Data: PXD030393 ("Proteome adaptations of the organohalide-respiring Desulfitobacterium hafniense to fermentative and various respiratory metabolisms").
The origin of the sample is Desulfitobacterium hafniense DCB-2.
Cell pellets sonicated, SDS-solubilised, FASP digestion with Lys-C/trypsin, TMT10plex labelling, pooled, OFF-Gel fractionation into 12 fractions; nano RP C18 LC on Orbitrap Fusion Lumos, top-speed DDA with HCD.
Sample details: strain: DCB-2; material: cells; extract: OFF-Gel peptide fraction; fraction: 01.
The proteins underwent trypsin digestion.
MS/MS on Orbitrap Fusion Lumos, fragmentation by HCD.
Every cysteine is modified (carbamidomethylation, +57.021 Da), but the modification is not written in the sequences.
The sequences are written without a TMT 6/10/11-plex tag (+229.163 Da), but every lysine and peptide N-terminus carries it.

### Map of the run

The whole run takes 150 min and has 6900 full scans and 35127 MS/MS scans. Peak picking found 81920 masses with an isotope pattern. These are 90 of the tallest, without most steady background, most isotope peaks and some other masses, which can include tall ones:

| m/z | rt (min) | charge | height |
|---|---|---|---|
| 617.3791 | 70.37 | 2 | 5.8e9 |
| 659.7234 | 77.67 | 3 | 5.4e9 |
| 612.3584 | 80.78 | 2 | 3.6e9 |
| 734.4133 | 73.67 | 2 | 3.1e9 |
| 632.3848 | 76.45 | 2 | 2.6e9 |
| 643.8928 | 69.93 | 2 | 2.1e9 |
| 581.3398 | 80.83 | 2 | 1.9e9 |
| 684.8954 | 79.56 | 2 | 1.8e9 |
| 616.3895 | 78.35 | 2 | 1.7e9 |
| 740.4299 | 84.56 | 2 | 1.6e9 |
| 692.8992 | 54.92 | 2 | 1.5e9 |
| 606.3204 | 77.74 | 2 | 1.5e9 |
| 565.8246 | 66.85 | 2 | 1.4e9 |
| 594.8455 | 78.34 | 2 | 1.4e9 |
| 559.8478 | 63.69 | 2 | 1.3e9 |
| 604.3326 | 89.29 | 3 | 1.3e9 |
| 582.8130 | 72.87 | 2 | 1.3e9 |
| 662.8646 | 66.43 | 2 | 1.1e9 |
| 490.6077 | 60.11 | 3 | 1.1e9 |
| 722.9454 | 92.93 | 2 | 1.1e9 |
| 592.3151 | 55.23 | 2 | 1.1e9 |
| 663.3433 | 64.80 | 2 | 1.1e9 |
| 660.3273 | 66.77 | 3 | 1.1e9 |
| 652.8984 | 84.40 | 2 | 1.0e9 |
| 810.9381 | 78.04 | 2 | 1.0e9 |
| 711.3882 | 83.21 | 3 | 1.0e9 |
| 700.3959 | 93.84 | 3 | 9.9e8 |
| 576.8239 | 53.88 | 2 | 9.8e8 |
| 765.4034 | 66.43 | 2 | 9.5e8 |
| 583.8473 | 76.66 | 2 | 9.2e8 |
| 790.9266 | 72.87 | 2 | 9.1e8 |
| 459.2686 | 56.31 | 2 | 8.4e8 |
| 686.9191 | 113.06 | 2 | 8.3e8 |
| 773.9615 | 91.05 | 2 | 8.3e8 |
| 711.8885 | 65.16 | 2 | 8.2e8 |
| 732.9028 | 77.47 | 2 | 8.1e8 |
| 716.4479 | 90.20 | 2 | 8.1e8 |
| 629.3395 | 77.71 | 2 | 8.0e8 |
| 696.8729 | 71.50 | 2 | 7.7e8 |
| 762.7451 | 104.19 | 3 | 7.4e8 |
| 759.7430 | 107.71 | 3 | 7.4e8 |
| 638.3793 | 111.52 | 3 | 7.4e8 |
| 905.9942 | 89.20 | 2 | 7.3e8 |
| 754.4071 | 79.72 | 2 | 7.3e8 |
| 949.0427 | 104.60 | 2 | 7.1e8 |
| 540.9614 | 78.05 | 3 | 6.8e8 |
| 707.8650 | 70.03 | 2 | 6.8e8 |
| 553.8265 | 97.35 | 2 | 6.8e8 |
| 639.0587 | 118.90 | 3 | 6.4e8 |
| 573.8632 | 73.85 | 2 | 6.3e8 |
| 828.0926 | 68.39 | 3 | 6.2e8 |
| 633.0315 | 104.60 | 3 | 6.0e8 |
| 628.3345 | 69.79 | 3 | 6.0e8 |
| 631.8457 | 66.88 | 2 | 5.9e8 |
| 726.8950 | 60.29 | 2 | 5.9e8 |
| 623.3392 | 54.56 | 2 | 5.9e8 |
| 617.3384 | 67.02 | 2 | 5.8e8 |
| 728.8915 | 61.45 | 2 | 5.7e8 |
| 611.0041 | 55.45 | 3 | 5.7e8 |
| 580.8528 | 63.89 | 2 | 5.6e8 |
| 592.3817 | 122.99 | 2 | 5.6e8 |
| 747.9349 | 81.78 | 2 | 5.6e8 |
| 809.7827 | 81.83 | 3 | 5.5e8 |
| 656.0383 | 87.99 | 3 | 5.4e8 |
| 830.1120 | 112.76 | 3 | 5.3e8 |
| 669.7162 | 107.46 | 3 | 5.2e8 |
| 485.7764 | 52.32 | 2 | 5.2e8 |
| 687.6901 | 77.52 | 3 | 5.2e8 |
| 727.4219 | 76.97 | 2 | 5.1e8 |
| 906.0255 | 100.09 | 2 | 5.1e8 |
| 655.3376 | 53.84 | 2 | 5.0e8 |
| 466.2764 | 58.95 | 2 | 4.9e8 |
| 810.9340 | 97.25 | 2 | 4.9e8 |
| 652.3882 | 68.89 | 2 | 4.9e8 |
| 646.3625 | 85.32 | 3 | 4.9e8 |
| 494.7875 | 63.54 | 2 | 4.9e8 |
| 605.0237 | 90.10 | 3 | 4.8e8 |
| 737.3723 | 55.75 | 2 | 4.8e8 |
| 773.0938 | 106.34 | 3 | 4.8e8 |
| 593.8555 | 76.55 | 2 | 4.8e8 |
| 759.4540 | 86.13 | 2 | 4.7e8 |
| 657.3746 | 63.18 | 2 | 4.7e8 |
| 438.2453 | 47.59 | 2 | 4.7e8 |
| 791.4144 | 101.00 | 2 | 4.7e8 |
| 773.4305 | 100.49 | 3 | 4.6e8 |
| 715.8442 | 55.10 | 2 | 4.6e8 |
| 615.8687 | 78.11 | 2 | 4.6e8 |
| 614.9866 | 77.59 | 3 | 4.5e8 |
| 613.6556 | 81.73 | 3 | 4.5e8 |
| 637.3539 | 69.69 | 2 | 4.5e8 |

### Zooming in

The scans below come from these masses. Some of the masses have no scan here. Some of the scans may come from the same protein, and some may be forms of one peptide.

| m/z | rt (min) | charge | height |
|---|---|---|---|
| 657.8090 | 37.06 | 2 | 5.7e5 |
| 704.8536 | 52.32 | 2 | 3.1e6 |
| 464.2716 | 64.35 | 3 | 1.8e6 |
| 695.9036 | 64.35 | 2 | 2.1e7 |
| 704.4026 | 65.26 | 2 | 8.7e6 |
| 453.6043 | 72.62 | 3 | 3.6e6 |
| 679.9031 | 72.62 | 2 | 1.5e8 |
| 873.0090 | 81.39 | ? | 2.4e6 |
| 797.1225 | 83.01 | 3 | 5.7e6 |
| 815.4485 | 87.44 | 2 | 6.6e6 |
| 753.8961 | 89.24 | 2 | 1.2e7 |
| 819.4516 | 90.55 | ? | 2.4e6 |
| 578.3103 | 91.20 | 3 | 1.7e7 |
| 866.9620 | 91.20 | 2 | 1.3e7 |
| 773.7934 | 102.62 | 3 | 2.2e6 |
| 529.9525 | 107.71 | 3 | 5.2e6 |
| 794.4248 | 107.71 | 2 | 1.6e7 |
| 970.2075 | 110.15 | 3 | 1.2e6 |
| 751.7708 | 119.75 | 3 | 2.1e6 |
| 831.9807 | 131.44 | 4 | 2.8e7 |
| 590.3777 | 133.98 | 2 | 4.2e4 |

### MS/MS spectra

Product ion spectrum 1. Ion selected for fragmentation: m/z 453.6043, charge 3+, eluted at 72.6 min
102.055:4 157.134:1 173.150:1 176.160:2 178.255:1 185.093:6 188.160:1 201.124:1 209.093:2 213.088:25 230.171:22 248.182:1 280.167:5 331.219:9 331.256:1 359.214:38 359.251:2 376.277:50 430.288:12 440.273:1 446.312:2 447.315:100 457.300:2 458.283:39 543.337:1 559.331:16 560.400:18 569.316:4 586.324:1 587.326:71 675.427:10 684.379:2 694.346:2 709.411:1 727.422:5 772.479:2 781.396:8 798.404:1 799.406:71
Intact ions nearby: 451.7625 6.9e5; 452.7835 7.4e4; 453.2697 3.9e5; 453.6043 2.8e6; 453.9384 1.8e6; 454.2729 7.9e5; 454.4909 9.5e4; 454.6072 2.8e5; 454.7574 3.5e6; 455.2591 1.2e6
Peaks accounted for:
y1: 376.277
y2: 447.315
y3: 560.400
y4: 675.427
y5: 772.479
b1: 359.214
b2: 458.283
b3: 587.326
b4: 684.379
b5: 799.406
y1-NH3: 359.251
b2-H2O: 440.273
b3-H2O: 569.316
b5-H2O: 781.396
a1: 331.219
a2: 430.288
a3: 559.331
PD-CO internal: 185.093
PD internal: 213.088
imm. E: 102.055
whole tag: 230.171
Candidate: EVEPDIAK
How sure: confident
Protein: 4Fe-4S ferredoxin-type domain-containing protein (Dhaf_2910, B8FYL0)

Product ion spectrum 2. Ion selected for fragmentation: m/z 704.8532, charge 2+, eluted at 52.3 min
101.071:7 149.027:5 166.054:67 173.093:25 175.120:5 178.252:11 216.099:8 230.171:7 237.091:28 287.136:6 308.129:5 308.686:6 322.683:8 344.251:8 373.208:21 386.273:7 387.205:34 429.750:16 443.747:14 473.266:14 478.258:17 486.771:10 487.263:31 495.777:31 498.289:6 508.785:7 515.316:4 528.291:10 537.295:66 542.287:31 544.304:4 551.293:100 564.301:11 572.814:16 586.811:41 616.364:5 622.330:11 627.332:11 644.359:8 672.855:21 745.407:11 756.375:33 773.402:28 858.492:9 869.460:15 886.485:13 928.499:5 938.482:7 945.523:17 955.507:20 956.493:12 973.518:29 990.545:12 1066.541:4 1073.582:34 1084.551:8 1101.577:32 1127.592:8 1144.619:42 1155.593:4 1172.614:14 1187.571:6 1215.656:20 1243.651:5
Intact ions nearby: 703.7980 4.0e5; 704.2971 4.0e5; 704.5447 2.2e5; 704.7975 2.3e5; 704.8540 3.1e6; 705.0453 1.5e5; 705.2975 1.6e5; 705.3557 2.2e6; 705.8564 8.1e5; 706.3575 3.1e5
Peaks accounted for: no assignments
Candidate: unidentified

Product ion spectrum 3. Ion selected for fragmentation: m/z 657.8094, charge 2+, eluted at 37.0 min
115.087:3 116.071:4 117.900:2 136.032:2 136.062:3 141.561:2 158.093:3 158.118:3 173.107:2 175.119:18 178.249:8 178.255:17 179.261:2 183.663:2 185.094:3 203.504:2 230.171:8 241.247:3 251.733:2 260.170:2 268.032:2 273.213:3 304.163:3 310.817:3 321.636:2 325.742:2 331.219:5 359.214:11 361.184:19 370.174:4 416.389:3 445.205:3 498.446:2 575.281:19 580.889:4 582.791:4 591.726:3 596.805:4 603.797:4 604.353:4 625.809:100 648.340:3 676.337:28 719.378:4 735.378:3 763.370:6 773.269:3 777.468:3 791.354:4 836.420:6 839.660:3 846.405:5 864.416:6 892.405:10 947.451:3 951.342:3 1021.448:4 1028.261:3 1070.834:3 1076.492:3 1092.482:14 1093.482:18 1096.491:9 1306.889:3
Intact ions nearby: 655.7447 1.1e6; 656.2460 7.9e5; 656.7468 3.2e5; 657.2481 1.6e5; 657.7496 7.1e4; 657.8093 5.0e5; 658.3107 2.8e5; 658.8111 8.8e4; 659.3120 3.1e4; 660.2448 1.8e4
Peaks accounted for:
y1: 175.119
y2: 304.163
b1: 359.214
b4: 676.337
b5: 763.370
b6: 864.416
y1-NH3: 158.093
y5-CH4SO: 575.281
y7-CH4SO: 791.354
y8-CH4SO: 892.405
b6-H2O: 846.405
b7-CH4SO: 947.451
b8-CH4SO: 1076.492
a1: 331.219
a4: 648.340
a5: 735.378
a6: 836.420
precursor-CH4SO++: 625.809
whole tag: 230.171
Candidate: ETTDSTM[Oxidation]ER
How sure: fairly confident
Protein: 4Fe-4S ferredoxin-type domain-containing protein (Dhaf_2910, B8FYL0)

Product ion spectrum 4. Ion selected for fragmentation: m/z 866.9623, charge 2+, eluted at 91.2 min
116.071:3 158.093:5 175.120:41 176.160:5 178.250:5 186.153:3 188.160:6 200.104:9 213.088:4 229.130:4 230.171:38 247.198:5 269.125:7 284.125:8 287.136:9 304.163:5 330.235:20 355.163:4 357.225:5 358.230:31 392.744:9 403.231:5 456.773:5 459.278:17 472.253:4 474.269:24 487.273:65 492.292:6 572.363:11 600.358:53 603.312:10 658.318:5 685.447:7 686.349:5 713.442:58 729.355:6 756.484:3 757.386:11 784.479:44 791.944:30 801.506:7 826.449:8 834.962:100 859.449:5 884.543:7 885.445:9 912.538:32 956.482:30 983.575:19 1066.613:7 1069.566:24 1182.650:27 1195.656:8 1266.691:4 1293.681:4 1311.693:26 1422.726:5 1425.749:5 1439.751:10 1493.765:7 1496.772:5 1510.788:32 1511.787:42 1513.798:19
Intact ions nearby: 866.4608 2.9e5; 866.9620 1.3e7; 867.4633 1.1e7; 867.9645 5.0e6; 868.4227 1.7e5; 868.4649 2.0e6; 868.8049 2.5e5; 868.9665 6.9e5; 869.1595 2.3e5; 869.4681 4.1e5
Peaks accounted for:
y1: 175.120
y2: 304.163
y3: 403.231
y4: 474.269
y5: 603.312
b1: 358.230
b2: 487.273
b3: 600.358
b4: 713.442
b5: 784.479
b6: 912.538
b7: 983.575
y1-NH3: 158.093
y2-NH3: 287.136
y6-CH4SO: 686.349
y7-CH4SO: 757.386
y8-CH4SO: 885.445
y9-CH4SO: 956.482
y10-CH4SO: 1069.566
y11-CH4SO: 1182.650
y12-CH4SO: 1311.693
b8-CH4SO: 1066.613
b9-CH4SO: 1195.656
b10-CH4SO: 1266.691
a1: 330.235
a2: 459.278
a3: 572.363
a4: 685.447
a5: 756.484
a6: 884.543
precursor-CH4SO++: 834.962
AQ internal: 200.104
whole tag: 230.171
Candidate: QELLAQAM[Oxidation]EAVER
How sure: confident
Protein: 4Fe-4S ferredoxin-type domain-containing protein (Dhaf_2910, B8FYL0)

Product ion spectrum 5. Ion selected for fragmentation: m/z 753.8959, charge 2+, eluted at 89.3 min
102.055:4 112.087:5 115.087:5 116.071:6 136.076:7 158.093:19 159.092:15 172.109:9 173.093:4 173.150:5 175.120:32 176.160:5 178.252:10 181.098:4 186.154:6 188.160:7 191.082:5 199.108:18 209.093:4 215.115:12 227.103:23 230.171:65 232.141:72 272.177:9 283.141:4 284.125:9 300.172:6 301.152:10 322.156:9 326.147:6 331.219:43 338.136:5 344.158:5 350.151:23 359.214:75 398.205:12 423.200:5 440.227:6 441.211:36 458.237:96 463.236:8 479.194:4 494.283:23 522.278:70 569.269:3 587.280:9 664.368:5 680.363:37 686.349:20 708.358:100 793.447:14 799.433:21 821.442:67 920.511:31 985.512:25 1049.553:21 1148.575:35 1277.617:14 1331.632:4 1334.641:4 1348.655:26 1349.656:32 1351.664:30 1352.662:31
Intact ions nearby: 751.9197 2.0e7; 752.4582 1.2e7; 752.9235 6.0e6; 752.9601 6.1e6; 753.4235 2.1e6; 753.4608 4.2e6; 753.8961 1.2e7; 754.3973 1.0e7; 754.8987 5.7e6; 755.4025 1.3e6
Peaks accounted for:
y1: 175.120
y2: 232.141
y4: 458.237
y5: 587.280
y6: 686.349
y7: 799.433
y8: 985.512
y9: 1148.575
b1: 359.214
b2: 522.278
b3: 708.358
b4: 821.442
b5: 920.511
b6: 1049.553
y1-NH3: 158.093
y2-NH3: 215.115
y3-NH3: 344.158
y4-H2O: 440.227
y4-NH3: 441.211
y5-H2O: 569.269
a1: 331.219
a2: 494.283
a3: 680.363
a4: 793.447
EP-CO internal: 199.108
EP-H2O internal: 209.093
EP internal: 227.103
WI-CO internal: 272.177
PEG internal: 284.125
WI internal: 300.172
YW-CO internal: 322.156
YW internal: 350.151
YWI internal: 463.236
imm. E: 102.055
imm. R-NH3: 112.087
imm. Y: 136.076
imm. W: 159.092
whole tag: 230.171
Candidate: EYWIVEPEGR
How sure: confident
Protein: Putative restriction endonuclease domain-containing protein (Dhaf_0120, B8FZA6)

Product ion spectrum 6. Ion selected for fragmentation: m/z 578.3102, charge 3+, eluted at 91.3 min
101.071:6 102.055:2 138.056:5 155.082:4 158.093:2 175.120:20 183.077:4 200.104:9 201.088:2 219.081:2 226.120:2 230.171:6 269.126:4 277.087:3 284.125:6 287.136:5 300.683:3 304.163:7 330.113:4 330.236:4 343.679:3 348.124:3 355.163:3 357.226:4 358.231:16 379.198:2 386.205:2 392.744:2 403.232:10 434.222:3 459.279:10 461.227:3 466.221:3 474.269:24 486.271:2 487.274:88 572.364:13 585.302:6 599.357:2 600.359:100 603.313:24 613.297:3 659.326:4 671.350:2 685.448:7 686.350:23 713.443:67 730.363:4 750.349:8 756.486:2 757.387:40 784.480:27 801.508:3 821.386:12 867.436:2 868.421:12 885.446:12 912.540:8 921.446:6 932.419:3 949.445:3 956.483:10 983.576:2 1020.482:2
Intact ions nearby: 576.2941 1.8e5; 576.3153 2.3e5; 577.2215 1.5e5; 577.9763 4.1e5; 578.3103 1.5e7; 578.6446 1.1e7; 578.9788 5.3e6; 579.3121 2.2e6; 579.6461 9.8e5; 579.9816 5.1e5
The same neutral mass as scan 4, at another charge and at about the same time. Recurring here: scan 4's b5, b6, b7, y1, y2, y3, y4 and y5.
Peaks accounted for:
y1: 175.120
y2: 304.163
y3: 403.232
y4: 474.269
y5: 603.313
y6: 750.349
y7: 821.386
y8: 949.445
y9: 1020.482
b1: 358.231
b2: 487.274
b3: 600.359
b4: 713.443
b5: 784.480
b6: 912.540
b7: 983.576
y1-NH3: 158.093
y2-NH3: 287.136
y3-NH3: 386.205
y5-H2O: 585.302
y6-CH4SO: 686.350
y7-CH4SO: 757.387
y8-CH4SO: 885.446
y8-NH3: 932.419
y8-H2O++: 466.221
y9-CH4SO: 956.483
a1: 330.236
a2: 459.279
a3: 572.364
a4: 685.448
a5: 756.486
EA-H2O internal: 183.077
AQ internal: 200.104
EA internal: 201.088
AM[Oxidation] internal: 219.081
M[Oxidation]E internal: 277.087
AM[Oxidation]E-H2O internal: 330.113
AM[Oxidation]E internal: 348.124
imm. Q: 101.071
imm. E: 102.055
whole tag: 230.171
Candidate: QELLAQAM[Oxidation]EAVER
How sure: confident
Protein: 4Fe-4S ferredoxin-type domain-containing protein (Dhaf_2910, B8FYL0)

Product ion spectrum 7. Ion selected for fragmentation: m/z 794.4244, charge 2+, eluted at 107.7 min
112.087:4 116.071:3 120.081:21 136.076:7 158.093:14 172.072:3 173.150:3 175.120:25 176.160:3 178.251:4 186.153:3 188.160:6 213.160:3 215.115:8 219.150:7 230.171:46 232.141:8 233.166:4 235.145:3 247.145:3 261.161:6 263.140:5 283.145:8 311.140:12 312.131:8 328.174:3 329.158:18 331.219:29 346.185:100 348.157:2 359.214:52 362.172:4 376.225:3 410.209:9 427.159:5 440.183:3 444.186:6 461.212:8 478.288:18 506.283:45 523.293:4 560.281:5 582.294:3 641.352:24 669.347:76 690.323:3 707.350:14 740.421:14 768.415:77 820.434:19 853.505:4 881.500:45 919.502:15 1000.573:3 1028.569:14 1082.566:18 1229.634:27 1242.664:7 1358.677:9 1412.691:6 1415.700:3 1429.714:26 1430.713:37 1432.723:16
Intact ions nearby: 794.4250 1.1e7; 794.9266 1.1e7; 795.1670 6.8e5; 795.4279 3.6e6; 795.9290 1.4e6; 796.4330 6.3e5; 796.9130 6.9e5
Peaks accounted for:
y1: 175.120
y2: 232.141
y3: 346.185
y4: 461.212
y5: 560.281
y6: 707.350
y7: 820.434
y8: 919.502
y9: 1082.566
y10: 1229.634
b1: 359.214
b2: 506.283
b3: 669.347
b4: 768.415
b5: 881.500
b6: 1028.569
b8: 1242.664
y1-NH3: 158.093
y2-NH3: 215.115
y3-H2O: 328.174
y3-NH3: 329.158
y4-NH3: 444.186
y6-NH3: 690.323
a1: 331.219
a2: 478.288
a3: 641.352
a4: 740.421
a5: 853.505
a6: 1000.573
NG internal: 172.072
VI internal: 213.160
FV-CO internal: 219.150
IF-CO internal: 233.166
YV-CO internal: 235.145
FV internal: 247.145
IF internal: 261.161
YV internal: 263.140
FY-CO internal: 283.145
FY internal: 311.140
FVD internal: 362.172
YVI internal: 376.225
FYV internal: 410.209
FYVI internal: 523.293
imm. R-NH3: 112.087
imm. F: 120.081
imm. Y: 136.076
whole tag: 230.171
Candidate: EFYVIFVDNGR
How sure: confident
Protein: 4Fe-4S ferredoxin-type domain-containing protein (Dhaf_2910, B8FYL0)

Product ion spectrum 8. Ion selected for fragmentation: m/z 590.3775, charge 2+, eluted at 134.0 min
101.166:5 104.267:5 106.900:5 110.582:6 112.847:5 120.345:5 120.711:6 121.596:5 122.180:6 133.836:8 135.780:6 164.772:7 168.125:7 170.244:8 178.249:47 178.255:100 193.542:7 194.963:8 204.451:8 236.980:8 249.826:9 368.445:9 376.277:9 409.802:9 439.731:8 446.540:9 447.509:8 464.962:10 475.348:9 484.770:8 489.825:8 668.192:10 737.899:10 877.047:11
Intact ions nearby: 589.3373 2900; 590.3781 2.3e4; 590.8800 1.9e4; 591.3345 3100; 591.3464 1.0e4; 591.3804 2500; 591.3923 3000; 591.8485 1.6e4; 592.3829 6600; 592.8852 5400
Peaks accounted for: no assignments
Candidate: none found

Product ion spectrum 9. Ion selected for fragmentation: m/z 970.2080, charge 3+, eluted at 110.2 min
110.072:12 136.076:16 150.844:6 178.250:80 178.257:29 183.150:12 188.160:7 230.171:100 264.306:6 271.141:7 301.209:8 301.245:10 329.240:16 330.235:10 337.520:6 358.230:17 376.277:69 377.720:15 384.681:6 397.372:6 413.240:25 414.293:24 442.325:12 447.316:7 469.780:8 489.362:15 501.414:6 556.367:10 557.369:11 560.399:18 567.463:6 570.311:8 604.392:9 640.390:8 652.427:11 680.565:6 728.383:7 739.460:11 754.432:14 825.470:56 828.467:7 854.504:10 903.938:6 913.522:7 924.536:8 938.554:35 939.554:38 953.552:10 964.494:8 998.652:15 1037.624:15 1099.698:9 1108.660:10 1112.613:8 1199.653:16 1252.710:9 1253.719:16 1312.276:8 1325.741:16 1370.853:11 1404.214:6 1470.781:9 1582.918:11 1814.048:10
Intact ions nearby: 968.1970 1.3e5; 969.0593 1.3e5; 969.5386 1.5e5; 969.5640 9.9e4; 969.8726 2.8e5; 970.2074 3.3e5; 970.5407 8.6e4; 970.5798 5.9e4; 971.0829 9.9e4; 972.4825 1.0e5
Peaks accounted for:
y1: 376.277
y2: 489.362
y3: 652.427
y4: 739.460
y6: 924.536
y8: 1112.613
y9: 1199.653
b1: 301.209
b2: 414.293
b4: 640.390
b5: 754.432
b6: 825.470
b7: 938.554
b8: 1037.624
b9: 1108.660
GNV internal: 271.141
imm. Y: 136.076
whole tag: 230.171
b7 M+1: 939.554
Candidate: ALPENAIVATDIGNVSSTANSYLK isolated at M+2
How sure: confident
Protein: Sulfoacetaldehyde acetyltransferase (Dhaf_4634, B8FXN4)

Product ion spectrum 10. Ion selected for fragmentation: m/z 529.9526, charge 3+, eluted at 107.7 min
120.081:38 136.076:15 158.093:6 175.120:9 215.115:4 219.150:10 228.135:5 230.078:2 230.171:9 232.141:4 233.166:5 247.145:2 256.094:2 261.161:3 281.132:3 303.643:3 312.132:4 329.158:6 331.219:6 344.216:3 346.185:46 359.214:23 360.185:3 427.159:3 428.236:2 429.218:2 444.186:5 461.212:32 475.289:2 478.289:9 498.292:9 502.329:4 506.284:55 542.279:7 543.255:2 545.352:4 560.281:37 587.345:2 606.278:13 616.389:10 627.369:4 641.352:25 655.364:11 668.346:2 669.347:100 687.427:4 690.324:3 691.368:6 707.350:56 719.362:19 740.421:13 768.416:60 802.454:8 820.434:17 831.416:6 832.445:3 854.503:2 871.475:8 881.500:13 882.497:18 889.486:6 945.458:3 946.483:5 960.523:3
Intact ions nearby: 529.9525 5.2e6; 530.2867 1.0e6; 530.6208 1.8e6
The same neutral mass as scan 7, at another charge and at about the same time. The peaks in common include scan 7's b5, y1, y2, y3, y4, y5, y6 and y7.
Peaks accounted for:
y1: 175.120
y2: 232.141
y3: 346.185
y4: 461.212
y5: 560.281
y6: 707.350
y7: 820.434
b1: 359.214
b2: 506.284
b3: 669.347
b4: 768.416
b5: 881.500
y1-NH3: 158.093
y2-NH3: 215.115
y3-NH3: 329.158
y4-NH3: 444.186
y5-NH3: 543.255
y6-NH3: 690.324
a1: 331.219
a2: 478.289
a3: 641.352
a4: 740.421
FV-CO internal: 219.150
DN internal: 230.078
IF-CO internal: 233.166
FV internal: 247.145
IF internal: 261.161
imm. F: 120.081
imm. Y: 136.076
whole tag: 230.171
Candidate: EFYVIFVDNGR
How sure: confident
Protein: 4Fe-4S ferredoxin-type domain-containing protein (Dhaf_2910, B8FYL0)

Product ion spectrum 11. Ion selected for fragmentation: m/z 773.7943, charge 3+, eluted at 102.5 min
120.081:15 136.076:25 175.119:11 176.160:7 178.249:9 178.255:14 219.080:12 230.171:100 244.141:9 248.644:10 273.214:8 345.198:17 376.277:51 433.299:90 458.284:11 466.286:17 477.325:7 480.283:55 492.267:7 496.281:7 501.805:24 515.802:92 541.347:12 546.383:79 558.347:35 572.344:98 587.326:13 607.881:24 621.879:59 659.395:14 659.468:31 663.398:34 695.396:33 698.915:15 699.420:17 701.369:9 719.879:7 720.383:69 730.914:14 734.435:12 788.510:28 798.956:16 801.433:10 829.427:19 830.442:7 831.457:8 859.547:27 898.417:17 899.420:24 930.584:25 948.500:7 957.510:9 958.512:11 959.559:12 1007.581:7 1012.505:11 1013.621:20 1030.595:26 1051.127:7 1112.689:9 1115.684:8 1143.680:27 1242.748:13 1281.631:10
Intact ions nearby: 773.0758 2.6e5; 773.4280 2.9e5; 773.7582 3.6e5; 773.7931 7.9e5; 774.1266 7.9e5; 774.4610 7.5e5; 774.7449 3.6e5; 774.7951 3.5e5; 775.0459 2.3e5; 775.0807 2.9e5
Peaks accounted for:
y1: 376.277
y2: 433.299
y3: 546.383
y4: 659.468
y5: 788.510
y6: 859.547
y7: 930.584
b1: 345.198
b4: 959.559
b4++: 480.283
b5: 1030.595
b5++: 515.802
b6: 1143.680
b6++: 572.344
b7: 1242.748
b7++: 621.879
b8++: 695.396
b9++: 730.914
y8-CH4SO: 1013.621
y9-CH4SO: 1112.689
a6: 1115.684
M[Oxidation]A internal: 219.080
whole tag: 230.171
Candidate: DKQEALVM[Oxidation]AAEIIGK
How sure: confident
Protein: 4Fe-4S ferredoxin-type domain-containing protein (Dhaf_2910, B8FYL0)

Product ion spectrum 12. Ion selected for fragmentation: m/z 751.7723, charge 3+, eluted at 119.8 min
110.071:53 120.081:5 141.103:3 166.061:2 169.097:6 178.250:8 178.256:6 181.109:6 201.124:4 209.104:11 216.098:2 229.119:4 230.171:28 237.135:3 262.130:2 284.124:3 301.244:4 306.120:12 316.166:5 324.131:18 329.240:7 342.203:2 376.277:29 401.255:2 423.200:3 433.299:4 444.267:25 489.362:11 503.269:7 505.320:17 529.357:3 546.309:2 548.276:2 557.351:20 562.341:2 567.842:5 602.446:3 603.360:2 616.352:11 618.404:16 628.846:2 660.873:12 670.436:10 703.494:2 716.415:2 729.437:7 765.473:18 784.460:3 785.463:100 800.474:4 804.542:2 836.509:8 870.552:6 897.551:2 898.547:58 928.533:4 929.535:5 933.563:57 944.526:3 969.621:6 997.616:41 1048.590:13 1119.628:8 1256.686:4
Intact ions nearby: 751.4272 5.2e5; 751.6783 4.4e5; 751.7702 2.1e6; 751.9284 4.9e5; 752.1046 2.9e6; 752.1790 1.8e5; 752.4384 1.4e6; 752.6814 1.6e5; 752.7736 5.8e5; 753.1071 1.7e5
Peaks accounted for:
y1: 376.277
y2: 505.320
y3: 618.404
y4: 765.473
y5: 836.509
y6: 933.563
y7: 1048.590
y8: 1119.628
y9: 1256.686
y9++: 628.846
b1: 329.240
b2: 444.267
b3: 557.351
b4: 670.436
b5: 785.463
b6: 898.547
b7: 997.616
b8++: 567.842
b9++: 603.360
b10++: 660.873
a1: 301.244
a3: 529.357
a6: 870.552
a7: 969.621
PA-CO internal: 141.103
PA internal: 169.097
HA-CO internal: 181.109
DI-CO internal: 201.124
HA internal: 209.104
DI internal: 229.119
VH internal: 237.135
ADP internal: 284.124
PAF internal: 316.166
HAD internal: 324.131
DII internal: 342.203
VHAD internal: 423.200
imm. H: 110.071
imm. F: 120.081
whole tag: 230.171
Candidate: VDIIDLVHADPAFLEK
How sure: confident
Protein: DNA polymerase beta domain protein region (Dhaf_3599, B8FQS9)

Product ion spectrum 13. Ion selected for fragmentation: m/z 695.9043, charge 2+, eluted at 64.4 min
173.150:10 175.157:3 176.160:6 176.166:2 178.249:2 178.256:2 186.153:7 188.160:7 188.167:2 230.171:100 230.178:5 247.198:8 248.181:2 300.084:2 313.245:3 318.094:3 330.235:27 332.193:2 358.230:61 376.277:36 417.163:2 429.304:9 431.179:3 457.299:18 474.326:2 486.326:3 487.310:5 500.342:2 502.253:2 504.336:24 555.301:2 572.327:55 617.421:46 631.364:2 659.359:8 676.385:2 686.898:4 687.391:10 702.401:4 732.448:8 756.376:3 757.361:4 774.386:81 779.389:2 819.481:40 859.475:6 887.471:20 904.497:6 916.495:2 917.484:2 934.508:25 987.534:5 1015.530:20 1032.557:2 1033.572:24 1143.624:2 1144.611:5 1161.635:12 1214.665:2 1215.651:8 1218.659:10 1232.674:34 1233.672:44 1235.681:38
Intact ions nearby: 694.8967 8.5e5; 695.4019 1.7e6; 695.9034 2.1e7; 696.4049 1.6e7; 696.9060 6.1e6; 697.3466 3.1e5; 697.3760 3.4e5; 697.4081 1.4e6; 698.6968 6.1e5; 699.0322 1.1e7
Peaks accounted for:
y1: 376.277
y2: 504.336
y3: 617.421
y4: 732.448
y5: 819.481
y6: 934.508
y7: 1033.572
b1: 358.230
b2: 457.299
b3: 572.327
b4: 659.359
b5: 774.386
b6: 887.471
b7: 1015.530
y2-H2O: 486.326
y2-NH3: 487.310
y6-H2O: 916.495
y6-NH3: 917.484
b3-NH3: 555.301
b5-H2O: 756.376
b5-NH3: 757.361
a1: 330.235
a2: 429.304
a4: 631.364
a6: 859.475
a7: 987.534
precursor-H2O++: 686.898
precursor-NH3++: 687.391
DSD-H2O internal: 300.084
DSD internal: 318.094
VDSD internal: 417.163
DSDL internal: 431.179
whole tag: 230.171
Candidate: QVDSDLQK
How sure: confident
Protein: DUF1232 domain-containing protein (Dhaf_0867, B8FX44)

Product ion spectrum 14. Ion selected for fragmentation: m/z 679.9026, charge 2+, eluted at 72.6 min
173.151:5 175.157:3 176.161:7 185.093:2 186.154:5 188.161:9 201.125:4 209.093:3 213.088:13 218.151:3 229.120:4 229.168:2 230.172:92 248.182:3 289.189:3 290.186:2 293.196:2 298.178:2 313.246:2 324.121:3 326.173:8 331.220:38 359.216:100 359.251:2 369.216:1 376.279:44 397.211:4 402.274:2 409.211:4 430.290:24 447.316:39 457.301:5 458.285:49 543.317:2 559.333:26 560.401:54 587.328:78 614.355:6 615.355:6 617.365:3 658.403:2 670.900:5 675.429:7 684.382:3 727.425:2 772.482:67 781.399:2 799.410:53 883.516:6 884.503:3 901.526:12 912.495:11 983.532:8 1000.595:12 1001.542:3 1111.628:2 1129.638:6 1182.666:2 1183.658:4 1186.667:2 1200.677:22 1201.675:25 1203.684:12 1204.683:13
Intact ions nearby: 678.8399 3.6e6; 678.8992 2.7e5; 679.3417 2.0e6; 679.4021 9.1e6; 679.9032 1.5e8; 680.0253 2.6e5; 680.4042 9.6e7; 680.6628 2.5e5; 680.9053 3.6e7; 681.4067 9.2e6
The same neutral mass as scan 1, at another charge and at about the same time. Shared peaks include scan 1's b3, b4, b5, y1, y2, y3, y4 and y5.
Peaks accounted for:
y1: 376.279
y2: 447.316
y3: 560.401
y4: 675.429
y5: 772.482
y6: 901.526
y7: 1000.595
b1: 359.216
b2: 458.285
b3: 587.328
b4: 684.382
b5: 799.410
b6: 912.495
b7: 983.532
y1-NH3: 359.251
y4-NH3: 658.403
y6-H2O: 883.516
y6-NH3: 884.503
b5-H2O: 781.399
a1: 331.220
a2: 430.290
a3: 559.333
precursor-H2O++: 670.900
PD-CO internal: 185.093
VE-CO internal: 201.125
PD internal: 213.088
VE internal: 229.120
VEP internal: 326.173
PDIA internal: 397.211
whole tag: 230.172
Candidate: EVEPDIAK
How sure: confident
Protein: 4Fe-4S ferredoxin-type domain-containing protein (Dhaf_2910, B8FYL0)

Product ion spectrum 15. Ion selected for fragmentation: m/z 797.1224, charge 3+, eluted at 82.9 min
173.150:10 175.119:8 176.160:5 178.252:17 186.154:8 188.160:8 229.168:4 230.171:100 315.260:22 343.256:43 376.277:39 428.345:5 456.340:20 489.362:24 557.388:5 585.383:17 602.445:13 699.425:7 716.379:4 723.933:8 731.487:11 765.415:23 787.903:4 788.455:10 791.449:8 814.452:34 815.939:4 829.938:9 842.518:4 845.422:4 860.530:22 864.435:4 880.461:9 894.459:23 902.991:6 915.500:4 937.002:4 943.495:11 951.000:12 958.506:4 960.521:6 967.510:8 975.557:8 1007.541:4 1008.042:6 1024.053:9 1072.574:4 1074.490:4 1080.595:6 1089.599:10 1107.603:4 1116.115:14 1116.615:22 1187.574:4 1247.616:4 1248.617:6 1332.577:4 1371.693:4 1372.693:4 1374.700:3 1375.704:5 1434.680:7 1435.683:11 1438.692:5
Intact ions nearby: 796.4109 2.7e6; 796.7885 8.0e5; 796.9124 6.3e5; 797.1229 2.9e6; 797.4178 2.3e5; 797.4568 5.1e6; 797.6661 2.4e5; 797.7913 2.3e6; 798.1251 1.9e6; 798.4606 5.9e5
Peaks accounted for:
y1: 376.277
y2: 489.362
y3: 602.445
y4: 731.487
y5: 860.530
y6: 975.557
y7: 1089.599
y8++: 723.933
y9++: 788.455
y11++: 902.991
y12++: 967.510
y13++: 1024.053
b1: 343.256
b2: 456.340
b3: 585.383
b4: 699.425
b5: 814.452
b6: 943.495
b9++: 765.415
b10++: 829.938
b11++: 894.459
b12++: 951.000
b13++: 1007.541
y5-H2O: 842.518
y7-NH3: 1072.574
y12-H2O++: 958.506
a1: 315.260
a2: 428.345
a3: 557.388
a6: 915.500
precursor-NH3+++: 791.449
NDEK internal: 716.379
whole tag: 230.171
b13++ M+1: 1008.042
Candidate: LIENDEKNDEEIIK
How sure: confident
Protein: Putative restriction endonuclease domain-containing protein (Dhaf_0120, B8FZA6)

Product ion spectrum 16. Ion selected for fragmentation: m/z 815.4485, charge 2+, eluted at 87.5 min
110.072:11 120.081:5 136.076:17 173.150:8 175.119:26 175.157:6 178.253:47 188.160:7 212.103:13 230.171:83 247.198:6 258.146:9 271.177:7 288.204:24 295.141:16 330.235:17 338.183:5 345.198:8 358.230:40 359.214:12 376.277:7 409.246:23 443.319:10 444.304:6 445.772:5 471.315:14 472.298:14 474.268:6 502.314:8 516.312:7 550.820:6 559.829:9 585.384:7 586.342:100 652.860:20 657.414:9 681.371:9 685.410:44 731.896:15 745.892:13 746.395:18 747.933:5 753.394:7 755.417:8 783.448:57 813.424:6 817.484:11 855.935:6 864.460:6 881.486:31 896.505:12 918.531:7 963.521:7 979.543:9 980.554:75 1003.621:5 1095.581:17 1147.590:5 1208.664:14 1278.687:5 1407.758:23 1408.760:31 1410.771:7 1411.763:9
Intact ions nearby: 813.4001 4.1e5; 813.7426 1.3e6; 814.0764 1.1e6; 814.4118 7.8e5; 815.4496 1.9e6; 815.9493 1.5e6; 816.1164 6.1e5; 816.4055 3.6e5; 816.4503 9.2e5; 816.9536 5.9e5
Peaks accounted for:
y1: 175.119
y2: 288.204
y4: 474.268
b1: 358.230
b2: 471.315
b3: 586.342
b4: 685.410
b6: 896.505
y2-NH3: 271.177
y8-CH4SO: 881.486
y9-CH4SO: 980.554
y10-CH4SO: 1095.581
y11-CH4SO: 1208.664
b7-CH4SO: 979.543
b10-CH4SO: 1278.687
a1: 330.235
a2: 443.319
a4: 657.414
precursor-CH4SO++: 783.448
whole tag: 230.171
Candidate: QIDVPNM[Oxidation]IGELR
How sure: confident
Protein: 4Fe-4S ferredoxin-type domain-containing protein (Dhaf_2910, B8FYL0)

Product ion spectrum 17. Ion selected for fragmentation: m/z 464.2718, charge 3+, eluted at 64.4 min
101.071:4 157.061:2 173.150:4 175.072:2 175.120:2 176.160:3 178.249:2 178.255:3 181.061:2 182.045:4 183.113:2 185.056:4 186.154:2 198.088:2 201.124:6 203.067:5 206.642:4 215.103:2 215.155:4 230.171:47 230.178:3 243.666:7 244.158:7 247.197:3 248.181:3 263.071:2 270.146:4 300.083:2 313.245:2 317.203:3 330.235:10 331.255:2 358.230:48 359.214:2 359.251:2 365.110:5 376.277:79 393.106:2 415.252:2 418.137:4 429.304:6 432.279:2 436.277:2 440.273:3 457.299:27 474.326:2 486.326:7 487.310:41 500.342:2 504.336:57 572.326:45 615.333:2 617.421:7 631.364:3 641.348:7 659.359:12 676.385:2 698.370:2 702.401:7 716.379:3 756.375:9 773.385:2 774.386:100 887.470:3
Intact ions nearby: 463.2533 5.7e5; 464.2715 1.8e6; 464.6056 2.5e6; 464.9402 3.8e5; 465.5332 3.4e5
The same neutral mass as scan 13, at another charge and at about the same time. Shared peaks include that scan's b2, b3, b4, b5, b6, y1, y2 and y3.
Peaks accounted for:
y1: 376.277
y2: 504.336
y3: 617.421
b1: 358.230
b2: 457.299
b3: 572.326
b4: 659.359
b5: 774.386
b6: 887.470
y1-NH3: 359.251
y2-H2O: 486.326
y2-NH3: 487.310
y2-NH3++: 244.158
b2-NH3: 440.273
b4-H2O: 641.348
b5-H2O: 756.375
a1: 330.235
a2: 429.304
a4: 631.364
DS-CO internal: 175.072
DS-H2O internal: 185.056
DS internal: 203.067
VD internal: 215.103
imm. Q: 101.071
whole tag: 230.171
Candidate: QVDSDLQK
How sure: confident
Protein: DUF1232 domain-containing protein (Dhaf_0867, B8FX44)

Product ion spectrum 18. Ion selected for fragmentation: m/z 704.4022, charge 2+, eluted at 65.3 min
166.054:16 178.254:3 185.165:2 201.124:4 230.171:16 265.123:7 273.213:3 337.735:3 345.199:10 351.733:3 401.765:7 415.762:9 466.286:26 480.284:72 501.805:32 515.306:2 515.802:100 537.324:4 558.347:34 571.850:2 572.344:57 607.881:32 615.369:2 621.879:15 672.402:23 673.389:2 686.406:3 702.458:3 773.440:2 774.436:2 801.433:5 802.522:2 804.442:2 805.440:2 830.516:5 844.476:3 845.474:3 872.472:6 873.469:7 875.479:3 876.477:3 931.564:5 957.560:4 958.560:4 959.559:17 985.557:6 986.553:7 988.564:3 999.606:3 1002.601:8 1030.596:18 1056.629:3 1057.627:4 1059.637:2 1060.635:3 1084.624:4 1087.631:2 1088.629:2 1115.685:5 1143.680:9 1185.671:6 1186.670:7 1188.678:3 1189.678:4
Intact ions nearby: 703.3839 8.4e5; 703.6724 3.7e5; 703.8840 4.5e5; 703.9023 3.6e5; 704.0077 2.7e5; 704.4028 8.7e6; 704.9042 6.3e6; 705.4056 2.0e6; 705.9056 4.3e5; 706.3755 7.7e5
Relative to scan 11, the neutral mass is about 911.57 Da lighter. Shared peaks include scan 11's b1, b4, b4++, b5, b5++, b6, b6++ and b7++.
Peaks accounted for:
y1: 166.054
y2: 265.123
b1: 345.199
b2: 702.458
b3: 830.516
b4: 959.559
b4++: 480.284
b5: 1030.596
b5++: 515.802
b6: 1143.680
b6++: 572.344
b7++: 621.879
y2-CH4SO: 201.124
y7-CH4SO: 999.606
a3: 802.522
a4: 931.564
a5: 1002.601
a6: 1115.685
precursor-CH4SO++: 672.402
KQE internal: 615.369
KQEA internal: 686.406
whole tag: 230.171
Candidate: DKQEALVM[Oxidation]
How sure: confident
Protein: 4Fe-4S ferredoxin-type domain-containing protein (Dhaf_2910, B8FYL0)

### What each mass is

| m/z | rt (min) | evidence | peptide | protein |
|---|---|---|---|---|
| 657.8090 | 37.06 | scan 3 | ETTDSTM[Oxidation]ER | 4Fe-4S ferredoxin-type domain-containing protein (B8FYL0) |
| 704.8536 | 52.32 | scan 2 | not assigned | - |
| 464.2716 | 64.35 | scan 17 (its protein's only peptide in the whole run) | QVDSDLQK | DUF1232 domain-containing protein (B8FX44) (rests on one peptide) |
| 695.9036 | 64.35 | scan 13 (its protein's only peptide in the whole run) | QVDSDLQK | DUF1232 domain-containing protein (B8FX44) (rests on one peptide) |
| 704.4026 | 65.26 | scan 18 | DKQEALVM[Oxidation] | 4Fe-4S ferredoxin-type domain-containing protein (B8FYL0) |
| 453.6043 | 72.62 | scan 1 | EVEPDIAK | 4Fe-4S ferredoxin-type domain-containing protein (B8FYL0) |
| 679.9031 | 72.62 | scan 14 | EVEPDIAK | 4Fe-4S ferredoxin-type domain-containing protein (B8FYL0) |
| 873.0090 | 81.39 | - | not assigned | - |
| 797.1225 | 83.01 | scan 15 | LIENDEKNDEEIIK | Putative restriction endonuclease domain-containing protein (B8FZA6) |
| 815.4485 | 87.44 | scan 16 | QIDVPNM[Oxidation]IGELR | 4Fe-4S ferredoxin-type domain-containing protein (B8FYL0) |
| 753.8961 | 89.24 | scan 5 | EYWIVEPEGR | Putative restriction endonuclease domain-containing protein (B8FZA6) |
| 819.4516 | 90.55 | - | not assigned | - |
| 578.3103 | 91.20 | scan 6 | QELLAQAM[Oxidation]EAVER | 4Fe-4S ferredoxin-type domain-containing protein (B8FYL0) |
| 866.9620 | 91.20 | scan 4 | QELLAQAM[Oxidation]EAVER | 4Fe-4S ferredoxin-type domain-containing protein (B8FYL0) |
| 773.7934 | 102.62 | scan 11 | DKQEALVM[Oxidation]AAEIIGK | 4Fe-4S ferredoxin-type domain-containing protein (B8FYL0) |
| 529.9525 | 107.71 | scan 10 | EFYVIFVDNGR | 4Fe-4S ferredoxin-type domain-containing protein (B8FYL0) |
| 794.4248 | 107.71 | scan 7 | EFYVIFVDNGR | 4Fe-4S ferredoxin-type domain-containing protein (B8FYL0) |
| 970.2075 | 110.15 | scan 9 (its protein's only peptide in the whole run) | ALPENAIVATDIGNVSSTANSYLK isolated at M+2 | Sulfoacetaldehyde acetyltransferase (B8FXN4) (rests on one peptide) |
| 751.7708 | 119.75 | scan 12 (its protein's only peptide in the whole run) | VDIIDLVHADPAFLEK | DNA polymerase beta domain protein region (B8FQS9) (rests on one peptide) |
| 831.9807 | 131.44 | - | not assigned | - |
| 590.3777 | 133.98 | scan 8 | not assigned | - |

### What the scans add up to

- Scans 1, 3, 4, 6, 7, 10, 11, 14, 16 and 18: 7 peptides of 4Fe-4S ferredoxin-type domain-containing protein (Dhaf_2910, B8FYL0). These scans cover residues 34-42, 65-77, 87-101, 172-179, 291-301 and 379-390 of its 400 residues.
- Scans 5 and 15: 2 peptides of Putative restriction endonuclease domain-containing protein (Dhaf_0120, B8FZA6). These scans cover residues 72-85 and 139-148 of its 191 residues.